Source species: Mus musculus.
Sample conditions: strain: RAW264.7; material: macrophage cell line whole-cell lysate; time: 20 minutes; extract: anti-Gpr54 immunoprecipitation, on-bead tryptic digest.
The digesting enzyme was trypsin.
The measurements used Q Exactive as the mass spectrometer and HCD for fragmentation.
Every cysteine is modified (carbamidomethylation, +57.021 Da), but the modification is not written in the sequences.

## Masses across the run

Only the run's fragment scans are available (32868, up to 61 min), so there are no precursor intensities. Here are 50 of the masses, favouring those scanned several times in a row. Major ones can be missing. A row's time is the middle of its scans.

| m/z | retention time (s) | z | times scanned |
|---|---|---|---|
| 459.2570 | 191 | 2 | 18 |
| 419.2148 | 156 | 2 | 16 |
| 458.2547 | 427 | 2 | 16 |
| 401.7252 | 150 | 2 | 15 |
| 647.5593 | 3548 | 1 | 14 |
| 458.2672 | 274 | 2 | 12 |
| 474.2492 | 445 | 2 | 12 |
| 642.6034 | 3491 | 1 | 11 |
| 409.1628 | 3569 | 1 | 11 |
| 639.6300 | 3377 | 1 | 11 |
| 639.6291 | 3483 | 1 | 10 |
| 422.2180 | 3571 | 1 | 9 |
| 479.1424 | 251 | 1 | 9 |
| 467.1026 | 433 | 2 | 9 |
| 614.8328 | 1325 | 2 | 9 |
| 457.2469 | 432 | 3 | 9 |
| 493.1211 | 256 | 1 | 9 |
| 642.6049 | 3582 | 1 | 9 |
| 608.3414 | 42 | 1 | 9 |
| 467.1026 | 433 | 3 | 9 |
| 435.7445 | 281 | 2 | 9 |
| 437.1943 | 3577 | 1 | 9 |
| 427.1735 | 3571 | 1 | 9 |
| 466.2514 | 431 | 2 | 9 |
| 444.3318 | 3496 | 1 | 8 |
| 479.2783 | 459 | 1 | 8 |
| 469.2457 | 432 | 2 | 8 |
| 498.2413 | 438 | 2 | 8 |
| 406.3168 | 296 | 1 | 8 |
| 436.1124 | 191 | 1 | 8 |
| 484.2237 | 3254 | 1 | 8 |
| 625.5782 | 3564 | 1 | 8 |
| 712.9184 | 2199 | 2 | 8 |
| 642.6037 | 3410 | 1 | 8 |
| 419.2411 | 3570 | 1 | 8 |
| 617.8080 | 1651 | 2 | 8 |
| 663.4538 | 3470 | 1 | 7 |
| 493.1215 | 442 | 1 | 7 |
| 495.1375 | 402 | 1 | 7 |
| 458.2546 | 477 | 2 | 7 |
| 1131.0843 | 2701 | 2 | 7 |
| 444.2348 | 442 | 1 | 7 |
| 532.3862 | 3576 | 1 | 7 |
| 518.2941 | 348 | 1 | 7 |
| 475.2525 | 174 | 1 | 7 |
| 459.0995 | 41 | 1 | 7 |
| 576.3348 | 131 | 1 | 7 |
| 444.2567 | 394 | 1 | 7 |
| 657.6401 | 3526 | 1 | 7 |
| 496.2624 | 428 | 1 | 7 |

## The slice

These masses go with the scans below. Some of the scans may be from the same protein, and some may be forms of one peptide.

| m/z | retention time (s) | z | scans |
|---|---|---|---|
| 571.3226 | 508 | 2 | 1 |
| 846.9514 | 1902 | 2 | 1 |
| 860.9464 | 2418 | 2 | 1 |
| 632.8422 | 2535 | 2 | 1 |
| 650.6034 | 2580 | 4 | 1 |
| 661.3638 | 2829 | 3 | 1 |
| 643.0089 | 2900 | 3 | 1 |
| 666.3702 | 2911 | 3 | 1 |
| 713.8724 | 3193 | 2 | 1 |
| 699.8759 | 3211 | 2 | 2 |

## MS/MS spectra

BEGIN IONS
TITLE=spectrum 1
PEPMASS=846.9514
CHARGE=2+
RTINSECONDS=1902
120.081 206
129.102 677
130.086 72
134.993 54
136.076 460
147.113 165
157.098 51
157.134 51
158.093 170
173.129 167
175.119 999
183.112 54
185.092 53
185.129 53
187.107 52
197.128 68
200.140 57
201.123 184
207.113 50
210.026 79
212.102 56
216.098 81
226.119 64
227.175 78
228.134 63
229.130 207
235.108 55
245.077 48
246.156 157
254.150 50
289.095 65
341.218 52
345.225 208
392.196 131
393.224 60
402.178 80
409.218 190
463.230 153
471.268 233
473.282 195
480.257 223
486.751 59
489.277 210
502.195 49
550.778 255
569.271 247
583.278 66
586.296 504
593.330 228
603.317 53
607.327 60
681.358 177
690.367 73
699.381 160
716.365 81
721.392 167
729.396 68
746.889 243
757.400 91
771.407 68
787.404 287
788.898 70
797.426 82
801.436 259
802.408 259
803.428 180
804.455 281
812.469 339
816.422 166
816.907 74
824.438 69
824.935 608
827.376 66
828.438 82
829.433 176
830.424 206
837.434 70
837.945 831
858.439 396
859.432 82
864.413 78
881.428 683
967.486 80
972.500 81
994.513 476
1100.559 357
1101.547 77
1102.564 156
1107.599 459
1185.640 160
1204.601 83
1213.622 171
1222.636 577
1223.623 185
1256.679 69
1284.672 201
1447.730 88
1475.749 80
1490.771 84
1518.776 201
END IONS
Candidate peptides:
- VTNRDIICQIAYAR, probability 0.99
Labelled peaks:
175.12 y1 +R
246.16 y2 +A
409.22 y3 +Y
480.26 y4 +A
593.33 y5 +I
721.39 y6 +Q
881.43 y7 +C
994.51 y8 +I
1107.60 y9 +I
1222.64 y10 +D
746.89 y12(2+) +NR
797.43 y13(2+) +T
201.12 b2 +VT
471.27 b4 +NR
586.30 b5 +D
699.38 b6 +I
812.47 b7 +I
972.50 b8 +C
486.75 b8(2+)
1100.56 b9 +Q
550.78 b9(2+)
1213.62 b10 +I
607.33 b10(2+)
1284.67 b11 +A
1447.73 b12 +Y
1518.78 b13 +A
158.09 y1-NH3
229.13 y2-NH3
392.20 y3-NH3
463.23 y4-NH3
864.41 y7-NH3
1204.60 y10-H2O
1475.75 y12-NH3
788.90 y13-NH3(2+)
183.11 b2-H2O
569.27 b5-NH3
681.36 b6-H2O
173.13 a2
1185.64 a10
1256.68 a11
1490.77 a13
837.95 precursor-H2O(2+)
157.13 internal IA-CO
185.13 internal IA
207.11 internal AY-CO
216.10 internal TN
227.18 internal II
235.11 internal AY
289.10 internal CQ
402.18 internal ICQ
136.08 immonium Y

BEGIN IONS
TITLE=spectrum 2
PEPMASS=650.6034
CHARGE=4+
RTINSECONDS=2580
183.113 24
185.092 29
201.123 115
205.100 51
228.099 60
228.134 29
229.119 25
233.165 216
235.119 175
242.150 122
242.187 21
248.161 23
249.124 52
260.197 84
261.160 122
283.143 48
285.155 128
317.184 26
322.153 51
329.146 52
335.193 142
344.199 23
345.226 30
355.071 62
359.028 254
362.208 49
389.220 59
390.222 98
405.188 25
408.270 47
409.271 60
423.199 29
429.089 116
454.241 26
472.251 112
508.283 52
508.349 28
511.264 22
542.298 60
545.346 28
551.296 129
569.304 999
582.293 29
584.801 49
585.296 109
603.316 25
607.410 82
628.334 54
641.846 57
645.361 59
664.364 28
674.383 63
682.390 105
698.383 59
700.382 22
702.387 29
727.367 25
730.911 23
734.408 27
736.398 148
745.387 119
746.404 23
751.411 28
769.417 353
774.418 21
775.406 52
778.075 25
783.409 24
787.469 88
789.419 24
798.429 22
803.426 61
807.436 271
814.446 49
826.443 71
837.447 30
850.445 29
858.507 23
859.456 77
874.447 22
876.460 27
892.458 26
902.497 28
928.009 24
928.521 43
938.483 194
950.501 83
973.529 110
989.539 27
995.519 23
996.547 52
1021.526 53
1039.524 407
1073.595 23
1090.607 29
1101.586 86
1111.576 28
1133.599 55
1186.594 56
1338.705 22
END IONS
Candidate peptides:
- [Carbamyl]-TTTGNKVFGALKGAVDGGLSIPHSTK, probability 0.90
Labelled peaks:
248.16 y2 +TK
335.19 y3 +S
472.25 y4 +H
569.30 y5 +P
285.16 y5(2+)
682.39 y6 +I
228.13 y6(3+)
769.42 y7 +S
996.55 y10 +GGL
1111.58 y11 +D
1338.71 y14 +GAV
928.01 y19(2+)
745.39 b7
892.46 b8 +F
1133.60 b11 +GAL
859.46 b18(2+)
317.18 y3-H2O
454.24 y4-H2O
551.30 y5-H2O
751.41 y7-H2O
228.10 b2-H2O
329.15 b3-H2O
727.37 b7-H2O
874.45 b8-H2O
736.40 b15-NH3(2+)
850.45 b18-H2O(2+)
950.50 b20-H2O(2+)
242.15 internal GAL
322.15 internal PHS
389.22 internal FGAL
423.20 internal PHST

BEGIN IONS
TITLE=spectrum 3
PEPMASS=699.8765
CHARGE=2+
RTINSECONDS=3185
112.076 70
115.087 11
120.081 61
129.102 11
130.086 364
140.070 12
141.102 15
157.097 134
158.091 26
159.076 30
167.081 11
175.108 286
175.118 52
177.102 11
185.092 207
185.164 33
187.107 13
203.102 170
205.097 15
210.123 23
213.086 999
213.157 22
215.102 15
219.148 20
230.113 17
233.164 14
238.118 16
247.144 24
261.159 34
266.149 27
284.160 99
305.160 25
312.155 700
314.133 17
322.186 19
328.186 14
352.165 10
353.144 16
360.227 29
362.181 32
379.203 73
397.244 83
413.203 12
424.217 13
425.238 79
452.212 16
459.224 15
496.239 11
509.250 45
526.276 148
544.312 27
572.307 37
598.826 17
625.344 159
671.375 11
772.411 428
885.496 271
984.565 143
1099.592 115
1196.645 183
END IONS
Candidate peptides:
- TTPDVIFVFGFR, probability 0.99
Labelled peaks:
175.12 y1 +R
322.19 y2 +F
526.28 y4 +FG
625.34 y5 +V
772.41 y6 +F
885.50 y7 +I
984.57 y8 +V
1099.59 y9 +D
1196.65 y10 +P
598.83 y10(2+)
203.10 b2 +TT
158.09 y1-NH3
305.16 y2-NH3
362.18 y3-NH3
509.25 y4-NH3
185.09 b2-H2O
496.24 b5-H2O
175.11 a2
177.10 internal FG-CO
187.11 internal DV-CO
205.10 internal FG
213.09 internal PD
215.10 internal DV
219.15 internal FV-CO
233.16 internal IF-CO
247.14 internal FV
261.16 internal IF
312.16 internal PDV
314.13 internal TPD
328.19 internal DVI
352.17 internal FGF
360.23 internal VIF
413.20 internal TPDV
425.24 internal PDVI
572.31 internal PDVIF
671.38 internal PDVIFV
120.08 immonium F

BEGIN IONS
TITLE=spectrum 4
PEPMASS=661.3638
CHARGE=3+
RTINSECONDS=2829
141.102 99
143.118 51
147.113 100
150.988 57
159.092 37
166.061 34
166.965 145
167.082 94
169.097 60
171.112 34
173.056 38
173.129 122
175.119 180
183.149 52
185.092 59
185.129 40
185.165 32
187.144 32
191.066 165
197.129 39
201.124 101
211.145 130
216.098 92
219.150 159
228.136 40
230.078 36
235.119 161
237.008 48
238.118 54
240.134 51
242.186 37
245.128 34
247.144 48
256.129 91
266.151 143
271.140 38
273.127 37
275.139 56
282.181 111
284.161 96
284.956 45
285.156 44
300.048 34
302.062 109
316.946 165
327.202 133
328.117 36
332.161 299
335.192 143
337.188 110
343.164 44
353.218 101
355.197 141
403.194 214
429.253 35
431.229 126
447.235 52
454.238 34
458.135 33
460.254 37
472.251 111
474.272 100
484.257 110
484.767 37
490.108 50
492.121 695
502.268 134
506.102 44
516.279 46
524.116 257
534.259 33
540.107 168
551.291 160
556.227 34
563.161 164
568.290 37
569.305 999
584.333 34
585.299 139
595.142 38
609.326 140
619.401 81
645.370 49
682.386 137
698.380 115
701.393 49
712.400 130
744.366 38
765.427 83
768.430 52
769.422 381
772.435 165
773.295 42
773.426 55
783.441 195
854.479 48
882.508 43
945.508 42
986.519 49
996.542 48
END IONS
Compared with scan 2, the neutral mass is about 617.31 Da lighter. Recurring here: scan 2's y3, y4, y5, y5(2+), y6, y7 and y10. Moved by the same mass: scan 2's b8 to 275.14 (b2 here), b11 to 516.28 (b5 here).
Candidate peptides:
- [Formyl]-VFGALKGAVDGGLSIPHSTK, probability 0.90
Labelled peaks:
147.11 y1 +K
335.19 y3 +ST
472.25 y4 +H
569.31 y5 +P
285.16 y5(2+)
682.39 y6 +I
769.42 y7 +S
882.51 y8 +L
996.54 y10 +GG
854.48 y18(2+)
275.14 b2 +[Formyl]-VF
332.16 b3 +G
403.19 b4 +A
516.28 b5 +L
701.39 b7 +KG
772.44 b8 +A
986.52 b10 +VD
159.09 y3-H2O(2+)
454.24 y4-H2O
551.29 y5-H2O
484.77 b10-H2O(2+)
698.38 b15-H2O(2+)
247.14 a2
228.14 internal GAV
230.08 internal DGG
343.16 internal GAVD

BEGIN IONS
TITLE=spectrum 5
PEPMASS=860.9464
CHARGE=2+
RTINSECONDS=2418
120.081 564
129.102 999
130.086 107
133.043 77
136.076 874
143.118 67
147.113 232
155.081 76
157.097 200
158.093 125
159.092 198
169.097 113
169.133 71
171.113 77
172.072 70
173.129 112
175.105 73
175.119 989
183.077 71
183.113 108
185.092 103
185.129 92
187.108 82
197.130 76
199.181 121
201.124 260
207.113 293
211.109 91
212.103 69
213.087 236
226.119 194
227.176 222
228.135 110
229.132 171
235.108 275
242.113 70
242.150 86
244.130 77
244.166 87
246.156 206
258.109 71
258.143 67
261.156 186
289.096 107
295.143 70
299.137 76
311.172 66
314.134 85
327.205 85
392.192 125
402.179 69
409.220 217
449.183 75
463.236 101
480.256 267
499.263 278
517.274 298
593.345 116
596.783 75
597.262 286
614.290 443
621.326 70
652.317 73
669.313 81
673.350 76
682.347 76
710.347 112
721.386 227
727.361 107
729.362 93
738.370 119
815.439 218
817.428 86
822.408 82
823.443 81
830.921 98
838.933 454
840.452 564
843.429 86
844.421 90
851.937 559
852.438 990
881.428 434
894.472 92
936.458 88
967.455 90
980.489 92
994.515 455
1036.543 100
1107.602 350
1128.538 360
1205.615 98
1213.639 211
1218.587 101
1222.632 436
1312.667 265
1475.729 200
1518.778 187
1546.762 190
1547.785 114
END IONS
Against scan 1, this peptide measures about 27.99 Da heavier. Recurring here: that scan's y2, y3, y4, y5, y7, y8, y9 and y10. Shifted by that mass, divided by the ion's charge: scan 1's b4 to 499.26, b5 to 614.29, b7 to 840.45, b9 to 1128.54, b10(2+) to 621.33.
Candidate peptides:
- [Formyl]-VTNRDIICQIAYAR, probability 0.75
Labelled peaks:
175.12 y1 +R
246.16 y2 +A
409.22 y3 +Y
480.26 y4 +A
593.35 y5 +I
881.43 y7 +CQ
994.52 y8 +I
1107.60 y9 +I
1222.63 y10 +D
499.26 b4
614.29 b5 +D
840.45 b7 +II
1128.54 b9 +CQ
621.33 b10(2+) +I
1312.67 b11 +A
1475.73 b12 +Y
738.37 b12(2+)
1546.76 b13 +A
158.09 y1-NH3
229.13 y2-NH3
392.19 y3-NH3
463.24 y4-NH3
211.11 b2-H2O
597.26 b5-NH3
710.35 b6-NH3
729.36 b12-H2O(2+)
201.12 a2
1518.78 a13
851.94 precursor-H2O(2+)
852.44 precursor-NH3(2+)
185.13 internal IA
199.18 internal II-CO
207.11 internal AY-CO
227.18 internal II
235.11 internal AY
242.15 internal QI
289.10 internal CQ
402.18 internal ICQ
133.04 immonium C(cam)
136.08 immonium Y

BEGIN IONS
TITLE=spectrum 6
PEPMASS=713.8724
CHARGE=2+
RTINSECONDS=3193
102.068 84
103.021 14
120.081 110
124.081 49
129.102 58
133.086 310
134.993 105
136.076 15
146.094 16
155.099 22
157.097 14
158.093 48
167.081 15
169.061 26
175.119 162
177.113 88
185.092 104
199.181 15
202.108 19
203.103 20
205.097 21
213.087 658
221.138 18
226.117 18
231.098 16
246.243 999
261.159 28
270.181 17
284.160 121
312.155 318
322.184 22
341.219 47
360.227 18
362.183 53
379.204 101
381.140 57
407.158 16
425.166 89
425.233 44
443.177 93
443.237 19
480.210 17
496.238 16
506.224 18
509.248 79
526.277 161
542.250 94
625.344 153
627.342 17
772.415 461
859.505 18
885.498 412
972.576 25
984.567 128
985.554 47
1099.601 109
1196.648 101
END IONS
Relative to scan 3, this peptide measures about 27.99 Da heavier. Recurring here: that scan's y2, y4, y5, y6, y7, y8, y9 and y10. Shifted by that mass: that scan's b2 to 231.10.
Candidate peptides:
- [Formyl]-TTPDVIFVFGFR, probability 0.90
Labelled peaks:
175.12 y1 +R
322.18 y2 +F
379.20 y3 +G
526.28 y4 +F
625.34 y5 +V
772.42 y6 +F
885.50 y7 +I
984.57 y8 +V
1099.60 y9 +D
1196.65 y10 +P
231.10 b2 +[Formyl]-TT
443.18 b4 +PD
542.25 b5 +V
158.09 y1-NH3
362.18 y3-NH3
509.25 y4-NH3
213.09 b2-H2O
425.17 b4-H2O
203.10 a2
205.10 internal FG
261.16 internal IF
312.16 internal PDV
360.23 internal VIF
120.08 immonium F

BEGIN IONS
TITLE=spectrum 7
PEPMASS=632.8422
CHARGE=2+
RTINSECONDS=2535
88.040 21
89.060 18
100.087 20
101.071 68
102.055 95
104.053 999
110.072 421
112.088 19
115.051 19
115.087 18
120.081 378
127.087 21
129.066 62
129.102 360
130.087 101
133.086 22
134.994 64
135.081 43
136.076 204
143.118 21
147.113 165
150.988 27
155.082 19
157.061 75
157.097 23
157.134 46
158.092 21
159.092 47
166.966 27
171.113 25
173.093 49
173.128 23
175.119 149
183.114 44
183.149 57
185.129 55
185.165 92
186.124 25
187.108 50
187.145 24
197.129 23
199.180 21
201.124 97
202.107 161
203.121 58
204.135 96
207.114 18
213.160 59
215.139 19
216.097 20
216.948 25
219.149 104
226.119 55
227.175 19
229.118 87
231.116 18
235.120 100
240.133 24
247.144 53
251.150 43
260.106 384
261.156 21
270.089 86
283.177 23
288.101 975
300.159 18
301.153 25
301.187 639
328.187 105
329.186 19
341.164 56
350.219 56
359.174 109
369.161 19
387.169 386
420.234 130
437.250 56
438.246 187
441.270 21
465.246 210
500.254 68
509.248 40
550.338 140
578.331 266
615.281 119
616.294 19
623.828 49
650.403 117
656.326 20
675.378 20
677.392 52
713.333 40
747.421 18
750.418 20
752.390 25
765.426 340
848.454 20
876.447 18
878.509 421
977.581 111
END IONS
Candidate peptides:
- [Formyl]-QMVIDVLHPGK, probability 0.90
Labelled peaks:
147.11 y1 +K
204.14 y2 +G
301.19 y3 +P
438.25 y4 +H
650.40 y6 +VL
765.43 y7 +D
878.51 y8 +I
977.58 y9 +V
157.06 b1 +[Formyl]-Q
288.10 b2 +M
387.17 b3 +V
500.25 b4 +I
615.28 b5 +D
129.10 y1-H2O
130.09 y1-NH3
186.12 y2-H2O
187.11 y2-NH3
283.18 y3-H2O
420.23 y4-H2O
747.42 y7-H2O
270.09 b2-H2O
369.16 b3-H2O
129.07 a1
260.11 a2
359.17 a3
623.83 precursor-H2O(2+)
127.09 internal PG-CO
155.08 internal PG
185.17 internal VI-CO
201.12 internal ID-CO
203.12 internal MV-CO
213.16 internal VI
229.12 internal ID
231.12 internal MV
235.12 internal HP
251.15 internal LH
328.19 internal VID
350.22 internal VLH
441.27 internal IDVL
465.25 internal DVLH
88.04 immonium D
101.07 immonium Q
104.05 immonium M
110.07 immonium H

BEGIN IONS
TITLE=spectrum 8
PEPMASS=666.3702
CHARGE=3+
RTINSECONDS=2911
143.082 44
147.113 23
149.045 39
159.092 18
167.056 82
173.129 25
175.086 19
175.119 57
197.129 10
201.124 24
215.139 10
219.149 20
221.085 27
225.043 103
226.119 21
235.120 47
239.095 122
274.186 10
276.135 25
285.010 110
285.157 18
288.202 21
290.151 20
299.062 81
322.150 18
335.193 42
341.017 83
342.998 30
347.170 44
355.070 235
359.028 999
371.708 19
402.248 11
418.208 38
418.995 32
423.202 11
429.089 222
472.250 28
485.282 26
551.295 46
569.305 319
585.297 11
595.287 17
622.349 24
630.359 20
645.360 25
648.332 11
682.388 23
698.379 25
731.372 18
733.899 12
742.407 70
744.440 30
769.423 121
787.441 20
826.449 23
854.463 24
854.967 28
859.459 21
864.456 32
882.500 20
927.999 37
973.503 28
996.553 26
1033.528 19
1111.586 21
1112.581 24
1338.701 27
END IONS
Relative to scan 2, the neutral mass is about 602.30 Da lighter. The peaks in common include scan 2's y5, y5(2+), y6, y7, y10, y11, y14 and y19(2+).
Candidate peptides:
- [Carbamyl]-VFGALKGAVDGGLSIPHSTK, probability 0.90
Labelled peaks:
147.11 y1 +K
335.19 y3 +ST
472.25 y4 +H
569.31 y5 +P
285.16 y5(2+)
682.39 y6 +I
769.42 y7 +S
882.50 y8 +L
996.55 y10 +GG
1111.59 y11 +D
1338.70 y14 +GAV
733.90 y15(2+) +K
854.46 y18(2+) +GAL
928.00 y19(2+) +F
143.08 b1 +[Carbamyl]-V
290.15 b2 +F
347.17 b3 +G
418.21 b4 +A
787.44 b8
159.09 y3-H2O(2+)
551.30 y5-H2O
276.14 internal FGA
322.15 internal PHS
423.20 internal PHST
854.97 y18(2+) M+1
1112.58 y11 M+1

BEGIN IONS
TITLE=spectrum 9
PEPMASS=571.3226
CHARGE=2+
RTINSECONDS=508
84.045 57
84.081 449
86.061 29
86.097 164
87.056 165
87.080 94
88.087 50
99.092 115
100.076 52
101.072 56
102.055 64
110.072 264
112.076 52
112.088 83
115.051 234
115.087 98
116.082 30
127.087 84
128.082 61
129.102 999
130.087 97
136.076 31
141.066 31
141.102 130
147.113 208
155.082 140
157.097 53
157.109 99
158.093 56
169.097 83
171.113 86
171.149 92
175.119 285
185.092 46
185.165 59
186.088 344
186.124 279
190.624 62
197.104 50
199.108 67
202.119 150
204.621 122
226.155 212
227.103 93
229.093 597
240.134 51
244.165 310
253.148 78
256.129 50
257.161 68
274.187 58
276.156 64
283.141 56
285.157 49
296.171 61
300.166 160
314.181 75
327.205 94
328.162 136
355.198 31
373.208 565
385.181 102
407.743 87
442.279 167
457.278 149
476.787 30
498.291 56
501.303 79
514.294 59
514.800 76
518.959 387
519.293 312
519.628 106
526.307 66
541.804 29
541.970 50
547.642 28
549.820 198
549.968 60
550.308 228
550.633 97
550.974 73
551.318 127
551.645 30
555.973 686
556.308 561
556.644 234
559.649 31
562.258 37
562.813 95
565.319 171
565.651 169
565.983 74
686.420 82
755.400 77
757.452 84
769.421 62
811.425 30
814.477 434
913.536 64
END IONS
Candidate peptides:
- [Carbamyl]-ANVGAGKKPKE, probability 0.85
Labelled peaks:
276.16 y2 +KE
373.21 y3 +P
501.30 y4 +K
686.42 y6 +GK
757.45 y7 +A
814.48 y8 +G
407.74 y8(2+)
457.28 y9(2+) +V
514.29 y10(2+) +N
115.05 b1 +[Carbamyl]-A
229.09 b2 +N
328.16 b3 +V
385.18 b4 +G
355.20 y3-H2O
87.06 a1
300.17 a3
562.81 precursor-NH3(2+)
186.09 internal GAG
257.16 internal AGK
285.16 internal VGAG
314.18 internal GAGK
84.05 immonium E-H2O
84.08 immonium K-NH3
102.06 immonium E
514.80 y10(2+) M+1

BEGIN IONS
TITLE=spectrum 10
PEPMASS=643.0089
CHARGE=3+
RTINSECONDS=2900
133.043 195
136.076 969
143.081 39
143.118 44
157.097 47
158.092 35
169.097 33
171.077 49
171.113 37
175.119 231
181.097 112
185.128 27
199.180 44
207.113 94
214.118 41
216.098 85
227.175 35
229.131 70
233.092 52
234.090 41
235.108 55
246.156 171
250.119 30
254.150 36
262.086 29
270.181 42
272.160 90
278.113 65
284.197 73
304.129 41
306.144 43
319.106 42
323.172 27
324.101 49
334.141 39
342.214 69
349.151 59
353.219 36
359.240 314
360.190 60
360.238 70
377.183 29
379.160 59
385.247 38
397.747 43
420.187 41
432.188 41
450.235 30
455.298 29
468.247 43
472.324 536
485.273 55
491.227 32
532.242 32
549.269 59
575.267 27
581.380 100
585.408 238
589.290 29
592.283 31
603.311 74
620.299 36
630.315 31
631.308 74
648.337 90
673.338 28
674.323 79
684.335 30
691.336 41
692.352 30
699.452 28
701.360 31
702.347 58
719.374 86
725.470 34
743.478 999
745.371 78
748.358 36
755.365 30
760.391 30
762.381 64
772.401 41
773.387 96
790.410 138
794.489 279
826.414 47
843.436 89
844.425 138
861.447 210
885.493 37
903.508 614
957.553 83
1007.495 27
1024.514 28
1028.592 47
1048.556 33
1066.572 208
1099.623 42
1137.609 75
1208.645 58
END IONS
Candidate peptides:
- VGLTNYAAAYCTGLLLAR, probability 0.99
Labelled peaks:
175.12 y1 +R
246.16 y2 +A
359.24 y3 +L
472.32 y4 +L
585.41 y5 +L
743.48 y7 +TG
903.51 y8 +C
1066.57 y9 +Y
1137.61 y10 +A
1208.65 y11 +A
157.10 b2 +VG
270.18 b3 +L
485.27 b5 +TN
648.34 b6 +Y
719.37 b7 +A
790.41 b8 +A
861.45 b9 +A
1024.51 b10 +Y
158.09 y1-NH3
229.13 y2-NH3
342.21 y3-NH3
455.30 y4-NH3
725.47 y7-H2O
885.49 y8-H2O
1048.56 y9-H2O
353.22 b4-H2O
468.25 b5-NH3
631.31 b6-NH3
701.36 b7-H2O
702.35 b7-NH3
772.40 b8-H2O
773.39 b8-NH3
843.44 b9-H2O
844.43 b9-NH3
143.08 internal AA
143.12 internal GL-CO
171.11 internal GL
185.13 internal LA
199.18 internal LL-CO
207.11 internal YA-CO
214.12 internal AAA
216.10 internal TN
227.18 internal LL
234.09 internal CT-CO
235.11 internal YA
250.12 internal NY-CO
254.15 internal GLT-H2O
262.09 internal CT
272.16 internal GLT
278.11 internal NY
284.20 internal GLL
306.14 internal YAA
319.11 internal CTG
324.10 internal YC
349.15 internal NYA
377.18 internal YAAA
379.16 internal TNY
385.25 internal TGLL
420.19 internal NYAA
432.19 internal CTGL
133.04 immonium C(cam)
136.08 immonium Y

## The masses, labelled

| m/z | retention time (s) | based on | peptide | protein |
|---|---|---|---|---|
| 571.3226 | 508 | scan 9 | [Carbamyl]-ANVGAGKKPKE | Rps24 |
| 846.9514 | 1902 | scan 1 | VTNRDIICQIAYAR | Rpl5 |
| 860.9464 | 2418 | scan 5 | [Formyl]-VTNRDIICQIAYAR (uncertain) | Rpl5, if the peptide is right |
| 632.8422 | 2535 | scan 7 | [Formyl]-QMVIDVLHPGK | Rps24 |
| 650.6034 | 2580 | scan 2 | [Carbamyl]-TTTGNKVFGALKGAVDGGLSIPHSTK | Rpl5 |
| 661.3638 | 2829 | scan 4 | [Formyl]-VFGALKGAVDGGLSIPHSTK | Rpl5 |
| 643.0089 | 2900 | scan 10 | VGLTNYAAAYCTGLLLAR | Rpl5 |
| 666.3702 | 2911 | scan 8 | [Carbamyl]-VFGALKGAVDGGLSIPHSTK | Rpl5 |
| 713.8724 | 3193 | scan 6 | [Formyl]-TTPDVIFVFGFR | Rps24 |
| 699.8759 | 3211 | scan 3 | TTPDVIFVFGFR | Rps24 |

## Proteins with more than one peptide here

- Scans 1, 2, 4, 8 and 10: 4 peptides of Large ribosomal subunit protein uL18 (Rpl5, P47962). These scans cover residues 55-68, 90-107 and 153-178 of its 297 residues. Scan 5 may belong here too.
- Scans 3, 6, 7 and 9: 3 peptides of Small ribosomal subunit protein eS24 (Rps24, P62849). These scans cover residues 22-32, 50-61 and 123-133 of its 133 residues.